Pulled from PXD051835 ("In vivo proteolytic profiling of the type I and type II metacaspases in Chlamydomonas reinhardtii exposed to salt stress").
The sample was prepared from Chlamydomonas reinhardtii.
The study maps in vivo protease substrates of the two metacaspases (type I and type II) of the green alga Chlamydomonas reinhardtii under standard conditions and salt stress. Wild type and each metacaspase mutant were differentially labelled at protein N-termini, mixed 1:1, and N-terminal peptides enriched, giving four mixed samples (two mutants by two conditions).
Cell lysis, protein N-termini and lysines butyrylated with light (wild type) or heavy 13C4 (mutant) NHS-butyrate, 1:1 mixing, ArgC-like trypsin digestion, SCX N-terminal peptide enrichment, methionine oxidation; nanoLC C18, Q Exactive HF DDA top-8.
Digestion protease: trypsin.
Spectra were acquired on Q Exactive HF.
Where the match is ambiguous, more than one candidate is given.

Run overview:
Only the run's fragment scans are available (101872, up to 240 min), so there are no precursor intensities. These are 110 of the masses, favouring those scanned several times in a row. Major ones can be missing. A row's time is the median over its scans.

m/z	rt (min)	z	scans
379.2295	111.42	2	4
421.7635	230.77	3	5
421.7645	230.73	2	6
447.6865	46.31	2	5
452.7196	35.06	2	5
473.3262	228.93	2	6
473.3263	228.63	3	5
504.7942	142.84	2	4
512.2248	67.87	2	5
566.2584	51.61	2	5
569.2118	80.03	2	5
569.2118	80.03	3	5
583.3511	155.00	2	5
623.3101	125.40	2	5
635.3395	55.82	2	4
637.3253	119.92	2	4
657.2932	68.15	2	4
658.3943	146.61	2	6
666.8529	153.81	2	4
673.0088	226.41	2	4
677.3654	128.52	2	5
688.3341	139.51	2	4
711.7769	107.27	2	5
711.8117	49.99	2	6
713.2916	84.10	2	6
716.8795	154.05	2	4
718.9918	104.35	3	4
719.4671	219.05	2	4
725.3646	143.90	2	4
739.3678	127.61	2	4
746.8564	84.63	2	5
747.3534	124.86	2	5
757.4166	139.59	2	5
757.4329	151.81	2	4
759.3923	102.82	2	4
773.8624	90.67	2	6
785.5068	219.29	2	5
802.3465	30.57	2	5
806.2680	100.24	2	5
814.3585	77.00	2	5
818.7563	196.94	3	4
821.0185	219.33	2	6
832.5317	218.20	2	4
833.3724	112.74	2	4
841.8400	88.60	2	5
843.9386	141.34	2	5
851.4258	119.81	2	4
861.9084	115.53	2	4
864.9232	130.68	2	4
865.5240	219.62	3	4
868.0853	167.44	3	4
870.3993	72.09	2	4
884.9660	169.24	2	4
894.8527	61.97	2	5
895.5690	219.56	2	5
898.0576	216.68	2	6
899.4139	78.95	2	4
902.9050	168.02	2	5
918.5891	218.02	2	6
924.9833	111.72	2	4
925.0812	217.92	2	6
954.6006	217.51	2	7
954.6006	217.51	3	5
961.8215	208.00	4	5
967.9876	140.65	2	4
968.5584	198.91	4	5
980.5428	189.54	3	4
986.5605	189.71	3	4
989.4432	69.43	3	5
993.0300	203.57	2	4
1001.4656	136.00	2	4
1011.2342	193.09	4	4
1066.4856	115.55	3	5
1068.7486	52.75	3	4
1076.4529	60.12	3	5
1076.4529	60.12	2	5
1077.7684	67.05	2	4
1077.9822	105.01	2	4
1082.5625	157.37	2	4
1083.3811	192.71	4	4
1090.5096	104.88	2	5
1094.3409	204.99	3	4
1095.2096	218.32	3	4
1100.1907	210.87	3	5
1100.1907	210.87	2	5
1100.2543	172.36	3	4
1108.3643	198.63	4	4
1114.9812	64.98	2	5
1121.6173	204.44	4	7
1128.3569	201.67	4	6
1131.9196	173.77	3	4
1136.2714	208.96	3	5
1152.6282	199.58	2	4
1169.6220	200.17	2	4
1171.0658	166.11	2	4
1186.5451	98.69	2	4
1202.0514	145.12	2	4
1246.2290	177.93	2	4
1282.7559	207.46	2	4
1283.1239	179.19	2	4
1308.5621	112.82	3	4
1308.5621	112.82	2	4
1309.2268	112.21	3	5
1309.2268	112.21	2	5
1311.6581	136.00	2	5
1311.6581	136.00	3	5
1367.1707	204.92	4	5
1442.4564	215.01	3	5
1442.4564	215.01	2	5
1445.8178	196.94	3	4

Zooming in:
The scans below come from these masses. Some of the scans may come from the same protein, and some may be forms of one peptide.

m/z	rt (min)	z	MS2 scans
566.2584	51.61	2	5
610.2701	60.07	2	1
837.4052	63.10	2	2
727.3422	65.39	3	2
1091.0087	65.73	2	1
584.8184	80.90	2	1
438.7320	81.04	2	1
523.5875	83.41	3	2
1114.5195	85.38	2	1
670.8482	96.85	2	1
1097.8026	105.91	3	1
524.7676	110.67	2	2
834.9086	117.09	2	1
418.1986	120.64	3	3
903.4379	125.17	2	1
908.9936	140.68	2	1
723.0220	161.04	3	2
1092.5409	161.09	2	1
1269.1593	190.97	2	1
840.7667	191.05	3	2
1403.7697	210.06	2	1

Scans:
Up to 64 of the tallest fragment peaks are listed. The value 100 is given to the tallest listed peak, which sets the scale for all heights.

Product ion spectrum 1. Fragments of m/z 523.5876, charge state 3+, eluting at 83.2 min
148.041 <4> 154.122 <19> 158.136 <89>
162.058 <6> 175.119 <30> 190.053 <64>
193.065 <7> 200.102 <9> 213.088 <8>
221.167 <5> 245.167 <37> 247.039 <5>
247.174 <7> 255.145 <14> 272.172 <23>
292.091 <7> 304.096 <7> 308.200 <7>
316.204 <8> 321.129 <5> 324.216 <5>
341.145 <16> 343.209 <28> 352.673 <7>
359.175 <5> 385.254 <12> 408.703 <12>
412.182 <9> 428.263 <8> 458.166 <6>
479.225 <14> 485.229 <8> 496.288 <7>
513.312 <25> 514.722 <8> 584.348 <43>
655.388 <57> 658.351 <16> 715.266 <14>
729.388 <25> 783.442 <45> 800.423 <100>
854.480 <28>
Peptide call: (+42.01)-M(+15.99)NPDQAAQAAQLPR [99%]
Source protein: Uncharacterized protein (CHLRE_01g026600v5, A8HQ77)
Fragment ions:
162.06 a1
175.12 y1
190.05 b1
200.10 int(QA)
213.09 int(PD)
255.15 y2-NH3
272.17 y2
304.10 b2
341.15 int(PDQ)
385.25 y3
412.18 int(PDQA)
496.29 y4-NH3
513.31 y4
584.35 y5
655.39 y6
715.27 b6
783.44 y7
854.48 y8

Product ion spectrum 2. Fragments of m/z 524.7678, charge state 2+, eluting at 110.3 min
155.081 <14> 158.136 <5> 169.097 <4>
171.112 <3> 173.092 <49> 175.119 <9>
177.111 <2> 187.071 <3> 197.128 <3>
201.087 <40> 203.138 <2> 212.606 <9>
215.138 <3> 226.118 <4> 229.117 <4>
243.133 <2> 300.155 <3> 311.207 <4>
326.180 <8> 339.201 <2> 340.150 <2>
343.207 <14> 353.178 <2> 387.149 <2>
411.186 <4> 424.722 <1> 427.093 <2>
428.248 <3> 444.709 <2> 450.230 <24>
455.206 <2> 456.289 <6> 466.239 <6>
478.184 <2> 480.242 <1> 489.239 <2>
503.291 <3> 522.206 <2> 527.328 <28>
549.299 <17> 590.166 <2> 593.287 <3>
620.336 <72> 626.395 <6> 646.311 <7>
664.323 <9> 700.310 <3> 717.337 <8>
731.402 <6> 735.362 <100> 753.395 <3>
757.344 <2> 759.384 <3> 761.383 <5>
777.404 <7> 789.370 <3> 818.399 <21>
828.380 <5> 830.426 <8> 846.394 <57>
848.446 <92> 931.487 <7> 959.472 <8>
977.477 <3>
Peptide call: none found

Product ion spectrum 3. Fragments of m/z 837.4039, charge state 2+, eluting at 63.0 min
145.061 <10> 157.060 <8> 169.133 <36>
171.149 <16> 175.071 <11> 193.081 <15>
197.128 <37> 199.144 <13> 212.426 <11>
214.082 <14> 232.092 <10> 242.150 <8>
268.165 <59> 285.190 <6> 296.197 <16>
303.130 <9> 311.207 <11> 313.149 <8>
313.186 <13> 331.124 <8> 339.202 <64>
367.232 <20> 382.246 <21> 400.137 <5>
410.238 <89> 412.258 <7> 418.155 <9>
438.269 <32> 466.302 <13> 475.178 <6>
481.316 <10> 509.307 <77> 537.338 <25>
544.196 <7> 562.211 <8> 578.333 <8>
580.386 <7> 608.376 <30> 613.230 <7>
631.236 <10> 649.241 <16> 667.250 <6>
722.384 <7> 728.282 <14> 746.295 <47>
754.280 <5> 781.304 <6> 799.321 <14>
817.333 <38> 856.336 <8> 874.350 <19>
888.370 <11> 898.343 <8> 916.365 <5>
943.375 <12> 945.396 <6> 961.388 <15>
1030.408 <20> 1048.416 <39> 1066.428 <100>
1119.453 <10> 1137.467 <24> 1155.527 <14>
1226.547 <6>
Peptide call: VVPVAAAPAGSSSGSDAGSS [90%]
Source protein: GTP cyclohydrolase II (CHLRE_09g393900v5, A0A2K3DDB1)
Fragment ions:
171.15 a2
175.07 y2-H2O
193.08 y2
199.14 b2
232.09 y3-H2O
242.15 int(VAA)
268.17 int(PVA)
296.20 b3
303.13 y4-H2O
313.15 int(PAGS)
313.19 int(VAAA)
331.12 int(GSDA)
339.20 int(PVAA)
367.23 int(VPVA)
410.24 int(PVAAA)
418.16 y5-H2O
466.30 b5
537.34 b6
562.21 y7-H2O
608.38 b7
649.24 y8-H2O
667.25 y8
754.28 y9
898.34 y11
1048.42 y13-H2O
1066.43 y13
1119.45 y14-H2O
1137.47 y14

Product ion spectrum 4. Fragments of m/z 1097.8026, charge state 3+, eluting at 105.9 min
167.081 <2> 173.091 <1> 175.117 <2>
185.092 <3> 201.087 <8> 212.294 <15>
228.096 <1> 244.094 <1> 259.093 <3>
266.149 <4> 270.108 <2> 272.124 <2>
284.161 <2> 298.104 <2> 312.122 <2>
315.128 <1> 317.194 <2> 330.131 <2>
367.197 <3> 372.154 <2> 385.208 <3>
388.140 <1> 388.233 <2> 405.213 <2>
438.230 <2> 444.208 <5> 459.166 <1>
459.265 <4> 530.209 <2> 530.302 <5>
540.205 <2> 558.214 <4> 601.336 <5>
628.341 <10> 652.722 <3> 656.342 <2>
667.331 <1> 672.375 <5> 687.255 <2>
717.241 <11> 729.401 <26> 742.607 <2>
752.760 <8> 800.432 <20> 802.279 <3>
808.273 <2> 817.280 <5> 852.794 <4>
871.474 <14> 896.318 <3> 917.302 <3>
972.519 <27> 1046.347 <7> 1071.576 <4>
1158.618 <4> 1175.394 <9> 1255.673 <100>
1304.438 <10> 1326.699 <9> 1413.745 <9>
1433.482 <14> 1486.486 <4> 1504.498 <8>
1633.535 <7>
Peptide call: AAGGDGEEDDEEEEAEASSSAPSVTAAGAAAAAAAR [99%]
Source protein: Radical SAM core domain-containing protein (CHLRE_01g028450v5, A0A2K3E6Q5)
Fragment ions:
167.08 int(PS-H2O)
173.09 int(TA)
175.12 y1
185.09 int(PS)
201.09 int(EA)
259.09 int(EE)
266.15 int(PSV-H2O)
272.12 int(AEA)
284.16 int(PSV)
317.19 y3
330.13 int(EEA)
372.15 b5
385.21 int(PSVT)
388.23 y4
459.27 y5
530.30 y6
540.21 b7-H2O
558.21 b7
601.34 y7
628.34 y15^2
672.38 y8
687.26 b8
729.40 y9
800.43 y10
802.28 b9
871.47 y11
917.30 b10
972.52 y12
1046.35 b11
1071.58 y13
1158.62 y14
1175.39 b12
1255.67 y15
1304.44 b13
1326.70 y16
1413.75 y17
1433.48 b14
1486.49 b15-H2O
1504.50 b15
1633.54 b16

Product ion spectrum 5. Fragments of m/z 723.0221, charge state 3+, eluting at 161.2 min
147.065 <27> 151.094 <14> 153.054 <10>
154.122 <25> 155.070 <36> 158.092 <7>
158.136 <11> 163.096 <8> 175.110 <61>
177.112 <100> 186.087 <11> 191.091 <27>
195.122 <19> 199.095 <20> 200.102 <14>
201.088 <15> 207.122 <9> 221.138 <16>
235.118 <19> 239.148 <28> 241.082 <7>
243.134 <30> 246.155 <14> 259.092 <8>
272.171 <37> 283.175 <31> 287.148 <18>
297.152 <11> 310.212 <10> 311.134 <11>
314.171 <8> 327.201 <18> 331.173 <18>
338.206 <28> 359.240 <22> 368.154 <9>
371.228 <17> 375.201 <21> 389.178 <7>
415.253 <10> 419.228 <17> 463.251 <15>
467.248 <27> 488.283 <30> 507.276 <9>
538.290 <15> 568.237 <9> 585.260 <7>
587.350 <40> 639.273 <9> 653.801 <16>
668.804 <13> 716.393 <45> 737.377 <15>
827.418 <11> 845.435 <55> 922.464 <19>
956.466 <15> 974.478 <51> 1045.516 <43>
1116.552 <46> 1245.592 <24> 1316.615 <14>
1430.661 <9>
Peptide call: (-17.03)-QLLEAQANAEAAEEEVELAR [99%]
Source protein: Letm1 RBD domain-containing protein (CHLRE_12g538700v5, A8IVB2)
Fragment ions:
158.09 y1-NH3
246.16 y2
310.21 a3
314.17 int(LEA)
338.21 b3
359.24 y3
467.25 b4
488.28 y4
538.29 b5
587.35 y5
716.39 y6
737.38 b7
827.42 y7-H2O
845.44 y7
922.46 b9
956.47 y8-H2O
974.48 y8
1045.52 y9
1116.55 y10
1245.59 y11
1316.62 y12
1430.66 y13

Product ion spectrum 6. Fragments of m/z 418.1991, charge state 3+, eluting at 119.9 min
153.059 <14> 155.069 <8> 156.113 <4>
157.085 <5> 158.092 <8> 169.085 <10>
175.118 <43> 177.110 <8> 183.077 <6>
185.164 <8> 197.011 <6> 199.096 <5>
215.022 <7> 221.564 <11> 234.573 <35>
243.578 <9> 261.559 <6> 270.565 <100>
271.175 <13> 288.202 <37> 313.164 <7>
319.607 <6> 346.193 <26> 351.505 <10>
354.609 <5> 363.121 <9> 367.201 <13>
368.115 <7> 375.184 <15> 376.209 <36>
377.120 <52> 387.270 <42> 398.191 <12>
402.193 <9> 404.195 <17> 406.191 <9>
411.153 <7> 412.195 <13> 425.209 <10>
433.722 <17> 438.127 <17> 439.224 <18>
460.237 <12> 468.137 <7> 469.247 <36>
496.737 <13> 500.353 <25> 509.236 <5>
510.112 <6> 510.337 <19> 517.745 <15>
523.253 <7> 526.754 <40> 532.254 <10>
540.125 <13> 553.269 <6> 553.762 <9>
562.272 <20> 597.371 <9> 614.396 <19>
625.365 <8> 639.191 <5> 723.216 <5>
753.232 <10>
Peptide call: S(+79.97)ADADVNLVIR [90%]
Source protein: Elongation factor 3 (CHLRE_04g222700v5, A8ISZ1)
Fragment ions:
158.09 y1-NH3
175.12 y1
271.18 y2-NH3
288.20 y2
387.27 y3
412.20 precursor-H2O^3
500.35 y4
597.37 y5-NH3
614.40 y5

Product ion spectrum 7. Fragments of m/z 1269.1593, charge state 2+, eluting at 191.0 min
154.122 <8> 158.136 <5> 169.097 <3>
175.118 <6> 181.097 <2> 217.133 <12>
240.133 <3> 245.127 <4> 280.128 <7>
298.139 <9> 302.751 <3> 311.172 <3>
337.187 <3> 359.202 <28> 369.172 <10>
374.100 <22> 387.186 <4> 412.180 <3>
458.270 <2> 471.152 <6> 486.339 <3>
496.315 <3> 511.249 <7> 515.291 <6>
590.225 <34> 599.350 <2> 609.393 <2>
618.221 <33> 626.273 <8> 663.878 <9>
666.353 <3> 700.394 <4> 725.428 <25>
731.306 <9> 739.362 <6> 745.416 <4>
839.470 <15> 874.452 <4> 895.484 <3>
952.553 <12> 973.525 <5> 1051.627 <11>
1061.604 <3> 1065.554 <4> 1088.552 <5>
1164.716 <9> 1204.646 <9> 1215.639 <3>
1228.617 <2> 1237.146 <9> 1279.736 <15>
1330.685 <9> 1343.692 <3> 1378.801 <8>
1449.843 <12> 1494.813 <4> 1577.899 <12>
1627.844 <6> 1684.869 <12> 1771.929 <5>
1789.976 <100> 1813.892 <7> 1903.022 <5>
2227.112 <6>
Peptide call: QDM(+15.99)PFLPDGAAVDIVLNPLGVPSR [99%]
Source protein: DNA-directed RNA polymerase subunit beta C-terminal section (rpoB2, Q8HTL7)
Fragment ions:
175.12 y1
245.13 y2-NH3
359.20 y3
374.10 b3-NH3
412.18 int(PDGAA)
458.27 y4
471.15 b4-NH3
511.25 int(PDGAAV)
515.29 y5
618.22 b5-NH3
725.43 y7
731.31 b6-NH3
839.47 y8
895.48 y18^2
952.55 y9
1051.63 y10
1164.72 y11
1237.15 precursor-CH4SO^2
1279.74 y12
1378.80 y13
1449.84 y14
1577.90 y16
1789.98 y18

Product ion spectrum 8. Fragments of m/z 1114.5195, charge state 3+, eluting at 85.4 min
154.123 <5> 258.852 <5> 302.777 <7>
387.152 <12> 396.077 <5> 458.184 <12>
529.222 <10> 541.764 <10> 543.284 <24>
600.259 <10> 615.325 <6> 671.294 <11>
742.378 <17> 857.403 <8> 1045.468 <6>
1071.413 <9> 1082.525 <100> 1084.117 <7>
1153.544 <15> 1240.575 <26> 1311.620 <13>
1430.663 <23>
Peptide call: LDGAAGGTGASTAETAVPSSDAAAASAPQDGAAPAAER selected as M+1 [60%]
Source protein: PHD-type domain-containing protein (CHLRE_01g018200v5, A0A2K3E5Y3), if the peptide is right
Fragment ions:
458.18 int(PSSDA)
529.22 int(PSSDAA)
541.76 y11^2
543.28 y5
742.38 y8
857.40 y9
1082.53 y11
1153.54 y12
1240.58 y13
1311.62 y14
1430.66 b17

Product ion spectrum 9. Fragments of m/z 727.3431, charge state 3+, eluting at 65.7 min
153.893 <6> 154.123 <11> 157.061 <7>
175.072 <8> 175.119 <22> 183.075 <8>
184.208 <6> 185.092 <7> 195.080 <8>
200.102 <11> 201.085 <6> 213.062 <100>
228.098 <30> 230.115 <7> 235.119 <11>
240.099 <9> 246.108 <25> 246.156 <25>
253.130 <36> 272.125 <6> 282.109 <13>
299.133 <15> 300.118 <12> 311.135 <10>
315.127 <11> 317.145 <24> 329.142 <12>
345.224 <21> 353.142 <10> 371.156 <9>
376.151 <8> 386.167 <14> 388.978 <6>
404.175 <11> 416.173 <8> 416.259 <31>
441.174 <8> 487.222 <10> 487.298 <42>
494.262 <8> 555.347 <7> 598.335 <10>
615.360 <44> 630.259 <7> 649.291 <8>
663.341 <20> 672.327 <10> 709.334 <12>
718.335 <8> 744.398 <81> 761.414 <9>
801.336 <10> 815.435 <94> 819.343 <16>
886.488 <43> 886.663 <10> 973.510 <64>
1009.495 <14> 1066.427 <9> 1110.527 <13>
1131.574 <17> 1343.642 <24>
Peptide call: SSAASTSGSTPDSASAAEQAAVAR [99%]
Source protein: Helicase-associated domain-containing protein (CHLRE_16g650350v5, A8J9I2)
Fragment ions:
157.06 b2-H2O
175.07 b2
175.12 y1
183.08 int(AE-H2O)
200.10 int(QA)
201.09 int(AE)
228.10 b3-H2O
230.12 int(SAA)
246.11 b3
246.16 y2
272.13 int(AAE)
282.11 int(PDS-H2O)
299.13 b4-H2O
300.12 int(PDS)
317.15 b4
345.22 y3
371.16 int(PDSA)
386.17 b5-H2O
404.18 b5
416.26 y4
487.30 y5
598.34 y6-NH3
615.36 y6
672.33 y14^2
744.40 y7
815.44 y8
819.34 b10-H2O
973.51 y10
1131.57 y12
1343.64 y14

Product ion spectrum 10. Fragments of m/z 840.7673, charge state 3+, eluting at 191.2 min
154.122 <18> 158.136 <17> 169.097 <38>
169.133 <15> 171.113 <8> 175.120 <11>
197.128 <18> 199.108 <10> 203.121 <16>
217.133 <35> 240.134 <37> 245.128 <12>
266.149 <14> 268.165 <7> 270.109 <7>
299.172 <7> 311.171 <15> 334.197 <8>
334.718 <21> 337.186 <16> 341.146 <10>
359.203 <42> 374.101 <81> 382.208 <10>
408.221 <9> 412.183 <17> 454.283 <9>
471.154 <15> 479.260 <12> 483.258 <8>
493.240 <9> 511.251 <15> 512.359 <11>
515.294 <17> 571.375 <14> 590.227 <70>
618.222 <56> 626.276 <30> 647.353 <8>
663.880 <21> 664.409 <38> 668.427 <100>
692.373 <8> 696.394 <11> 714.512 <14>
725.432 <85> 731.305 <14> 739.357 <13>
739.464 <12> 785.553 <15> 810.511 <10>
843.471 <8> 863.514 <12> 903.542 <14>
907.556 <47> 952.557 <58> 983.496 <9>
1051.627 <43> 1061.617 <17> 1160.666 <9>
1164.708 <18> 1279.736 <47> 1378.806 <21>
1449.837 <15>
Relative to scan 7, the neutral mass is about 17.02 Da lighter. Shared peaks include scan 7's y5, y7, y9, y10, y11, y12, y13 and y14.
Peptide call: (-17.03)-QDM(+15.99)PFLPDGAAVDIVLNPLGVPSR [99%]
Source protein: DNA-directed RNA polymerase subunit beta C-terminal section (rpoB2, Q8HTL7)
Fragment ions:
175.12 y1
268.17 int(PLG)
270.11 int(PDG)
299.17 int(GAAV)
341.15 int(PDGA)
359.20 y3
374.10 b3
382.21 int(NPLG)
412.18 int(PDGAA)
471.15 b4
511.25 int(PDGAAV)
515.29 y5
590.23 a5
618.22 b5
725.43 y7
731.31 b6
952.56 y9
1051.63 y10
1164.71 y11
1279.74 y12
1378.81 y13
1449.84 y14

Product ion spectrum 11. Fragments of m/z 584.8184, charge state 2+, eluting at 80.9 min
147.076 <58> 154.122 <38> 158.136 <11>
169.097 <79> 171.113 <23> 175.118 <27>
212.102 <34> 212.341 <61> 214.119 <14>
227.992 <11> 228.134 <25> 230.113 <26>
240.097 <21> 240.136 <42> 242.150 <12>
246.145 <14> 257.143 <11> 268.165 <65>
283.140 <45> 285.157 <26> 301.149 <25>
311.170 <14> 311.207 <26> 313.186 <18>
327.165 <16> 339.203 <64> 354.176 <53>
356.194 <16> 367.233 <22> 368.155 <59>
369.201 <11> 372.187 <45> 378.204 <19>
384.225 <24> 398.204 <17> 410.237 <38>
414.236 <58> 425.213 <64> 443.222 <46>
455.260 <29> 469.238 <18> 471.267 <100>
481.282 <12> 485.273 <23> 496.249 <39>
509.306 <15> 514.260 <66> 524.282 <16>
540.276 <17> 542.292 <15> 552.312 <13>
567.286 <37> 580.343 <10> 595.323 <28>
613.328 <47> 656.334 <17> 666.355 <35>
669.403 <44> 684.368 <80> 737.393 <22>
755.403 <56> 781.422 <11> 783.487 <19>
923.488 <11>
Peptide call: AASAAAAAVAPAVAG [99%]
Source protein: Enoyl reductase (ER) domain-containing protein (CHLRE_06g297400v5, A0A2K3DQP6)
Fragment ions:
147.08 y2
169.10 int(AP)
171.11 int(AV)
212.10 b3-H2O
214.12 int(AAA)
228.13 y3-H2O
230.11 b3
240.14 int(APA)
242.15 int(AAV)
246.15 y3
268.17 int(VAP)
283.14 b4-H2O
285.16 int(AAAA)
301.15 b4
313.19 int(AAAV)
339.20 int(AVAP)
354.18 b5-H2O
372.19 b5
414.24 y5
425.21 b6-H2O
443.22 b6
485.27 y6
496.25 b7-H2O
514.26 b7
567.29 b8-H2O
666.36 b9-H2O
684.37 b9
737.39 b10-H2O
755.40 b10
923.49 b12

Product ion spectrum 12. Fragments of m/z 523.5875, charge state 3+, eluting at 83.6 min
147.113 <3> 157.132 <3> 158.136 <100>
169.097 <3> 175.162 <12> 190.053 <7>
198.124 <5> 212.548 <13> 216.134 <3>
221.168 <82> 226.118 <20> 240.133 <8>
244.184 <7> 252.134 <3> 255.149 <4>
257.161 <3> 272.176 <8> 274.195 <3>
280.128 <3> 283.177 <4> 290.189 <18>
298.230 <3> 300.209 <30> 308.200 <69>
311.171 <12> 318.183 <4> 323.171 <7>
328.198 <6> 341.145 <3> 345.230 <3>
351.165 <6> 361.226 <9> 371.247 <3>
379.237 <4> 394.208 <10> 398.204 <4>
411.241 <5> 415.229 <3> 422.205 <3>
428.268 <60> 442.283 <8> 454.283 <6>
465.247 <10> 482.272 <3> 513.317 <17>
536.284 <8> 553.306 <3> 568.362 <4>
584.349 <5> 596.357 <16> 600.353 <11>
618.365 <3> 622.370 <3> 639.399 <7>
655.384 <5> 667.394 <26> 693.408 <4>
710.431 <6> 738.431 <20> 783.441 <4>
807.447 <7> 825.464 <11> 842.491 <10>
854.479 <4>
Same precursor as scan 1 and at about the same time. Shared peaks include scan 1's b1, y2, y4, y5, y6, y7 and y8.
Peptide call: (+42.01)-M(+15.99)NPDQAAQAAQLPR [90%]
Source protein: Uncharacterized protein (CHLRE_01g026600v5, A8HQ77)
Fragment ions:
190.05 b1
255.15 y2-NH3
257.16 y4^2
272.18 y2
328.20 y6^2
513.32 y4
584.35 y5
655.38 y6
783.44 y7
854.48 y8

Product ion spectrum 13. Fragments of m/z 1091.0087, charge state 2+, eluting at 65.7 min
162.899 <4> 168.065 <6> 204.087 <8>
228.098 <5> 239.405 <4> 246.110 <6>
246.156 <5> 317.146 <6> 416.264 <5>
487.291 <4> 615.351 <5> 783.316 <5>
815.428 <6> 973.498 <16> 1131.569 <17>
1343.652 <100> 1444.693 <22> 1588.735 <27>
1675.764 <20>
Peptide call: SSAASTSGSTPDSASAAEQAAVAR selected as M+1 [99%]
Source protein: Helicase-associated domain-containing protein (CHLRE_16g650350v5, A8J9I2)
Fragment ions:
228.10 b3-H2O
246.11 b3
246.16 y2
317.15 b4
416.26 y4
487.29 y5
615.35 y6
815.43 y8
973.50 y10
1131.57 y12
1343.65 y14
1444.69 y15
1588.74 y17
1675.76 y18

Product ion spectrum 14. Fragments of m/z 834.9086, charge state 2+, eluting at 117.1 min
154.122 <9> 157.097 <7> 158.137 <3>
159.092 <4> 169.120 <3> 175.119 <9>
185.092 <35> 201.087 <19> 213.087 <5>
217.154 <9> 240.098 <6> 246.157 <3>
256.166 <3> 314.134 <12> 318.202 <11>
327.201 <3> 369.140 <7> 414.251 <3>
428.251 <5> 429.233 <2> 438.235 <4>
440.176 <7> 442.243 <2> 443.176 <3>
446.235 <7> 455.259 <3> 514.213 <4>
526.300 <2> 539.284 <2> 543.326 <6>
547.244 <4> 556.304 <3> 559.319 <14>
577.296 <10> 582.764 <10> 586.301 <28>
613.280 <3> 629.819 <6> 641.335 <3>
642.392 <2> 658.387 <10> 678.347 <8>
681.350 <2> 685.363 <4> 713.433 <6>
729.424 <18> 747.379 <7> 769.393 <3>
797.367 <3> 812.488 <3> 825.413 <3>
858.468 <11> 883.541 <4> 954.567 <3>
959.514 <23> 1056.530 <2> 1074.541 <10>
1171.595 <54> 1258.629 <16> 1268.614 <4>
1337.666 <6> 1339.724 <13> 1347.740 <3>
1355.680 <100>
Peptide call: (+42.01)-AAEPSPDTEAVLEAAR [99%]
Source protein: Uncharacterized protein (CHLRE_08g359650v5, A0A2K3DGD0)
Fragment ions:
157.10 a2
175.12 y1
185.09 b2
201.09 int(AE)
213.09 int(PD)
246.16 y2
314.13 b3
443.18 int(PDTE)
446.24 y4
514.21 int(PDTEA)
559.32 y5
577.30 y11-H2O^2
586.30 y11^2
613.28 int(PDTEAV)
629.82 y12^2
658.39 y6
678.35 y13^2
729.42 y7
858.47 y8
959.51 y9
1056.53 y10-H2O
1074.54 y10
1171.60 y11
1258.63 y12
1337.67 y13-H2O
1355.68 y13

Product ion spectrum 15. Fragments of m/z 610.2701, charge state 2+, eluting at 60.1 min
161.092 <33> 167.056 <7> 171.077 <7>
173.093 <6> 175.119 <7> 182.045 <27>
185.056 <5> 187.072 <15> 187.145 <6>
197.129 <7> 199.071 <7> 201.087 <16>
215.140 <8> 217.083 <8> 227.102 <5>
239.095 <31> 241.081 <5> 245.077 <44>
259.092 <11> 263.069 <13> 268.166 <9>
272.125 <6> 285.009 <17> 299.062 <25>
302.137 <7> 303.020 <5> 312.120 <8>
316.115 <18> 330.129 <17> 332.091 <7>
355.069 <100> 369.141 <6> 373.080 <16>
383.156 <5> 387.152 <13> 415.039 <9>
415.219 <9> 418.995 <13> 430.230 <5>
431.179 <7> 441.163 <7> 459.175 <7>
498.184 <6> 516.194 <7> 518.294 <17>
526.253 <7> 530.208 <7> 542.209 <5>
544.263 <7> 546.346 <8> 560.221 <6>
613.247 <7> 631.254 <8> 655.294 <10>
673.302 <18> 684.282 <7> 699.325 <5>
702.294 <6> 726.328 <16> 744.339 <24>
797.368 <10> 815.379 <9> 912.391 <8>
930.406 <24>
Peptide call: LTAEEEAADEAA [99%]
Source protein: MEKHLA domain-containing protein (CHLRE_17g721650v5, A0A2K3CQC0)
Fragment ions:
161.09 y2
187.15 a2
197.13 b2-H2O
215.14 b2
268.17 b3-H2O
272.13 y3-H2O
302.14 int(TAE)
312.12 int(AEE-H2O)
316.12 int(ADE)
330.13 int(AEE)
387.15 y4-H2O
415.22 b4
431.18 int(TAEE)
459.18 int(AEEE)
526.25 b5-H2O
544.26 b5
655.29 b6-H2O
673.30 b6
726.33 b7-H2O
744.34 b7
797.37 b8-H2O
815.38 b8
912.39 b9-H2O
930.41 b9

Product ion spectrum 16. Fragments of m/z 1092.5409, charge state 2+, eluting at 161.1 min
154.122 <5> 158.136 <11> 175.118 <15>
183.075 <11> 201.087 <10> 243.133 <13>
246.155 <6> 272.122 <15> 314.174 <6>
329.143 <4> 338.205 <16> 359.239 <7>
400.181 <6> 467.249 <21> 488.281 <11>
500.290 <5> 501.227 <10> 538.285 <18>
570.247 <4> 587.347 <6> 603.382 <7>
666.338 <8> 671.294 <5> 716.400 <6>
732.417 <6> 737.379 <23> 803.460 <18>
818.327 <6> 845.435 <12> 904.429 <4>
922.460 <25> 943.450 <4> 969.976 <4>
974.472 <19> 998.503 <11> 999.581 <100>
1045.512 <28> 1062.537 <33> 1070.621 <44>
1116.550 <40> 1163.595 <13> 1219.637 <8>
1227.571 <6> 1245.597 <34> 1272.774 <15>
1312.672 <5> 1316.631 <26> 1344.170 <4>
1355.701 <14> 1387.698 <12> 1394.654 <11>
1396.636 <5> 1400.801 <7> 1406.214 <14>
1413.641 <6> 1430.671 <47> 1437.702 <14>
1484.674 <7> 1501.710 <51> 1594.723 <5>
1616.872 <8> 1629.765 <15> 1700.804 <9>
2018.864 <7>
Against scan 5, the neutral mass is about 17.02 Da heavier. The peaks in common include that scan's y5, y7, y8, y9, y10, y11, y12 and y13.
Peptide call: QLLEAQANAEAAEEEVELAR [99%]
Source protein: Letm1 RBD domain-containing protein (CHLRE_12g538700v5, A8IVB2)
Fragment ions:
175.12 y1
183.08 int(EA-H2O)
201.09 int(EA)
243.13 int(LE)
246.16 y2
272.12 int(AEA)
329.14 int(EAQ)
338.21 b3-NH3
359.24 y3
400.18 int(EAQA)
467.25 b4-NH3
488.28 y4
538.29 b5-NH3
587.35 y5
666.34 b6-NH3
737.38 b7-NH3
845.44 y7
922.46 b9-NH3
974.47 y8
1045.51 y9
1116.55 y10
1227.57 y11-H2O
1245.60 y11
1316.63 y12
1413.64 y13-NH3
1430.67 y13
1484.67 y14-NH3
1501.71 y14
1629.77 y15
1700.80 y16

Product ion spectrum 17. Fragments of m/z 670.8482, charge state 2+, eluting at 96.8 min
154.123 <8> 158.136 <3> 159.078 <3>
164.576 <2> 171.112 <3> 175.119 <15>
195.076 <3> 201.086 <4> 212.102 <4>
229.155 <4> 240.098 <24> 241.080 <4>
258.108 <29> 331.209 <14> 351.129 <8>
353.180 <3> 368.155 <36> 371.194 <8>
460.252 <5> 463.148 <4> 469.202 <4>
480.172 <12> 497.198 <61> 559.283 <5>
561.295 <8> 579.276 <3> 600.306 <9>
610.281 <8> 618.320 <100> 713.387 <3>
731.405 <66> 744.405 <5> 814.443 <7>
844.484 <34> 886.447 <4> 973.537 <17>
Peptide call: (-17.03)-QQQELLGTEGVR [90%]
Source protein: Uncharacterized protein (CHLRE_02g147850v5, A0A2K3E3L7)
Fragment ions:
159.08 int(GT)
171.11 int(LG)
175.12 y1
212.10 a2
240.10 b2
258.11 int(QE)
331.21 y3
351.13 b3-NH3
353.18 int(QEL-H2O)
368.16 b3
371.19 int(QEL)
460.25 y4
469.20 a4
480.17 b4-NH3
497.20 b4
561.30 y5
600.31 y6-H2O
610.28 b5
618.32 y6
713.39 y7-H2O
731.41 y7
844.48 y8
973.54 y9

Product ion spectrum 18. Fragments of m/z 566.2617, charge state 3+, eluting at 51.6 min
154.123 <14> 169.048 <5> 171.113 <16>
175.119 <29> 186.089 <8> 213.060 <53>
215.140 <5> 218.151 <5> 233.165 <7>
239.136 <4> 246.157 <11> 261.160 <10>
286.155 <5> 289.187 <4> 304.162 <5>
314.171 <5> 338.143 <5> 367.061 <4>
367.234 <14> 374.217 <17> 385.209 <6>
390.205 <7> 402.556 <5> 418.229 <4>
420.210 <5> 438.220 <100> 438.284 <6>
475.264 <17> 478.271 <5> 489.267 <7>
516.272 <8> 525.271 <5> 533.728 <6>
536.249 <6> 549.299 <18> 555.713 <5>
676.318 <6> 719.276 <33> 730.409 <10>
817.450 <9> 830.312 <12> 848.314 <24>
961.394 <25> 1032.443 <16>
Peptide call: unknown

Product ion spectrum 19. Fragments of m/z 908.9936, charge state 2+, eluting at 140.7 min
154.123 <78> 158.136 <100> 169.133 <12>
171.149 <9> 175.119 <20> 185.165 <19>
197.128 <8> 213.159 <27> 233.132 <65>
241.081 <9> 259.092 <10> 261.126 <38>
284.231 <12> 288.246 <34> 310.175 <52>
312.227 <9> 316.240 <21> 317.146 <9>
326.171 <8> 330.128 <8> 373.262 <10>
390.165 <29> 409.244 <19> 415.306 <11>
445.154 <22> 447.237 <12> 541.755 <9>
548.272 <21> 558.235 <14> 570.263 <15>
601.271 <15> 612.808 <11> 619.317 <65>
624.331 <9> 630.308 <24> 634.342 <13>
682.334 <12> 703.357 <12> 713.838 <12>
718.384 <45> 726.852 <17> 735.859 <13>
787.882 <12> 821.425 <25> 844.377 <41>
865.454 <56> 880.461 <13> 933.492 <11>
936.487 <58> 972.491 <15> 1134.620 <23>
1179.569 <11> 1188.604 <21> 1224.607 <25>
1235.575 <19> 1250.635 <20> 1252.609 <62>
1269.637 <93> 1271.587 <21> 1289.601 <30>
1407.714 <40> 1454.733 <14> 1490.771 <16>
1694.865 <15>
Peptide call: unknown

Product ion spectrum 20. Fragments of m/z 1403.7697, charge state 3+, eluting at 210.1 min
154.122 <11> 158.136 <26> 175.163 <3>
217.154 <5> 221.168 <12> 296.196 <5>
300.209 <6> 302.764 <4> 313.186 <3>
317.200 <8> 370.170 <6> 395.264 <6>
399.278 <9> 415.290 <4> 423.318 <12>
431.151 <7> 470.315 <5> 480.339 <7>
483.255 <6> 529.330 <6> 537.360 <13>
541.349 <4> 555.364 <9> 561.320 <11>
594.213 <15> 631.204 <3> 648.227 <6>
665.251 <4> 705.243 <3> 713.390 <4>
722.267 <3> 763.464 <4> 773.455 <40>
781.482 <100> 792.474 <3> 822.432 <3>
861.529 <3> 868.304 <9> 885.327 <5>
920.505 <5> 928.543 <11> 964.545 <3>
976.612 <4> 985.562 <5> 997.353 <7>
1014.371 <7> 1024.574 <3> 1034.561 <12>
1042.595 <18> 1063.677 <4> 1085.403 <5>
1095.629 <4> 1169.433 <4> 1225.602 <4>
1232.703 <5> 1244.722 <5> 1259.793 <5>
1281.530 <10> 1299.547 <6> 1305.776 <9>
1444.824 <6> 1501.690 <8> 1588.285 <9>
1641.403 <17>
Peptide call: unknown

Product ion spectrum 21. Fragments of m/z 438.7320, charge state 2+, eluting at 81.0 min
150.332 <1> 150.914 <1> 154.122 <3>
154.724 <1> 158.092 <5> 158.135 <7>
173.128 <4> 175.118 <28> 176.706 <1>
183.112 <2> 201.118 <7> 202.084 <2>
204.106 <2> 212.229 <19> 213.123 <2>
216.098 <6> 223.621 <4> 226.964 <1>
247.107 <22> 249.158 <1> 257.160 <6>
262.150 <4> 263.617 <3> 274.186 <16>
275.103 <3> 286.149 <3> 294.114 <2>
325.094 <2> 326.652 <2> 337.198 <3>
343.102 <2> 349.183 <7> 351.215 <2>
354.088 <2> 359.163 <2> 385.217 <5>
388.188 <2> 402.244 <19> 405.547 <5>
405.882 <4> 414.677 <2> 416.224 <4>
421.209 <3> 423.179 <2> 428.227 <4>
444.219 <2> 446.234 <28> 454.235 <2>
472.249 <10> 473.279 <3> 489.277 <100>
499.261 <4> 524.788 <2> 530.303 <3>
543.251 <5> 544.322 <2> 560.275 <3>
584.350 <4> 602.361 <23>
Peptide call: (-17.03)-QYLSQVR [98%]
Source protein: Pre-mRNA-splicing factor SPF27 (CHLRE_17g697350v5, A0A2K3CNP4)
Fragment ions:
158.09 y1-NH3
175.12 y1
216.10 int(SQ)
247.11 a2
257.16 y2-NH3
274.19 y2
275.10 b2
385.22 y3-NH3
388.19 b3
402.24 y3
472.25 y4-NH3
489.28 y4
584.35 y5-H2O
602.36 y5

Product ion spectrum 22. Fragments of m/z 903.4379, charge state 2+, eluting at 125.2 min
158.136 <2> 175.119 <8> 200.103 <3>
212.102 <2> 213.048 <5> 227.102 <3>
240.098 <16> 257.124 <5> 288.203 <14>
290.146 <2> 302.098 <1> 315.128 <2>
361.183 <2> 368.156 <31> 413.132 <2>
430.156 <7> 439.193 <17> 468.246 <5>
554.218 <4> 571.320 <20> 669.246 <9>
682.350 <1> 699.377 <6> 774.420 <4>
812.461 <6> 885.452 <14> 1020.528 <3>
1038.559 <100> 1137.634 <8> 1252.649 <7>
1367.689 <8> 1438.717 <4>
Peptide call: AN(-17.03)AQADDVPELQPLADR [40%]; alternatively ANAQ(-17.03)ADDVPELQPLADR [30%]
Source protein: 20 kDa chaperonin, chloroplastic (CHLRE_12g505850v5, A8IJY7), if the peptide is right
Fragment ions (top candidate):
175.12 y1
200.10 int(AQ)
212.10 a3
227.10 int(PE)
240.10 b3
290.15 y2
302.10 int(ADD)
315.13 int(QAD)
361.18 y3
368.16 b4
430.16 int(QADD)
439.19 b5
468.25 int(PELQ)
554.22 b6
571.32 y5
669.25 b7
682.35 y6-NH3
699.38 y6
812.46 y7
1038.56 y9
1137.63 y10
1252.65 y11
1367.69 y12
1438.72 y13

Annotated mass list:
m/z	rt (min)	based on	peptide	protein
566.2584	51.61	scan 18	no label	-
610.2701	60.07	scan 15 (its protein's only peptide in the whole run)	LTAEEEAADEAA	MEKHLA domain-containing protein (A0A2K3CQC0) (rests on one peptide)
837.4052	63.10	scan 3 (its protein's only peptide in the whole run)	VVPVAAAPAGSSSGSDAGSS	GTP cyclohydrolase II (A0A2K3DDB1) (rests on one peptide)
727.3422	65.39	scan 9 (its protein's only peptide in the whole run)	SSAASTSGSTPDSASAAEQAAVAR	Helicase-associated domain-containing protein (A8J9I2) (rests on one peptide)
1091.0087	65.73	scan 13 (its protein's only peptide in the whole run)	SSAASTSGSTPDSASAAEQAAVAR selected as M+1	Helicase-associated domain-containing protein (A8J9I2) (rests on one peptide)
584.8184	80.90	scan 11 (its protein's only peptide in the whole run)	AASAAAAAVAPAVAG	Enoyl reductase (ER) domain-containing protein (A0A2K3DQP6) (rests on one peptide)
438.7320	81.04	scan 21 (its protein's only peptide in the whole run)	(-17.03)-QYLSQVR	Pre-mRNA-splicing factor SPF27 (A0A2K3CNP4) (rests on one peptide)
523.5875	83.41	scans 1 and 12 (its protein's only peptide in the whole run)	(+42.01)-M(+15.99)NPDQAAQAAQLPR	Uncharacterized protein (A8HQ77) (rests on one peptide)
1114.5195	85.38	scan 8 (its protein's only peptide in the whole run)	LDGAAGGTGASTAETAVPSSDAAAASAPQDGAAPAAER selected as M+1 (uncertain)	PHD-type domain-containing protein (A0A2K3E5Y3), if the peptide is right (rests on one peptide)
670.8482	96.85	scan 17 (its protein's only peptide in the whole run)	(-17.03)-QQQELLGTEGVR	Uncharacterized protein (A0A2K3E3L7) (rests on one peptide)
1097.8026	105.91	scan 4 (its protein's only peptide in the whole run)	AAGGDGEEDDEEEEAEASSSAPSVTAAGAAAAAAAR	Radical SAM core domain-containing protein (A0A2K3E6Q5) (rests on one peptide)
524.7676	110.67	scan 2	no label	-
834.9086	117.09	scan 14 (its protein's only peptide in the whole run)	(+42.01)-AAEPSPDTEAVLEAAR	Uncharacterized protein (A0A2K3DGD0) (rests on one peptide)
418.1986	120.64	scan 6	S(+79.97)ADADVNLVIR	Elongation factor 3 (A8ISZ1)
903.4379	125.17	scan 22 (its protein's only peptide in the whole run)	AN(-17.03)AQADDVPELQPLADR (only a guess)	20 kDa chaperonin, chloroplastic (A8IJY7), if the peptide is right (rests on one peptide)
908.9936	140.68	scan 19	no label	-
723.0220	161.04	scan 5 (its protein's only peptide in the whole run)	(-17.03)-QLLEAQANAEAAEEEVELAR	Letm1 RBD domain-containing protein (A8IVB2) (rests on one peptide)
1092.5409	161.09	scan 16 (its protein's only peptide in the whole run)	QLLEAQANAEAAEEEVELAR	Letm1 RBD domain-containing protein (A8IVB2) (rests on one peptide)
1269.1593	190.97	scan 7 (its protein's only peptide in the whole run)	QDM(+15.99)PFLPDGAAVDIVLNPLGVPSR	rpoB2 (rests on one peptide)
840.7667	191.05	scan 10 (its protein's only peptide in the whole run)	(-17.03)-QDM(+15.99)PFLPDGAAVDIVLNPLGVPSR	rpoB2 (rests on one peptide)
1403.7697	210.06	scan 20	no label	-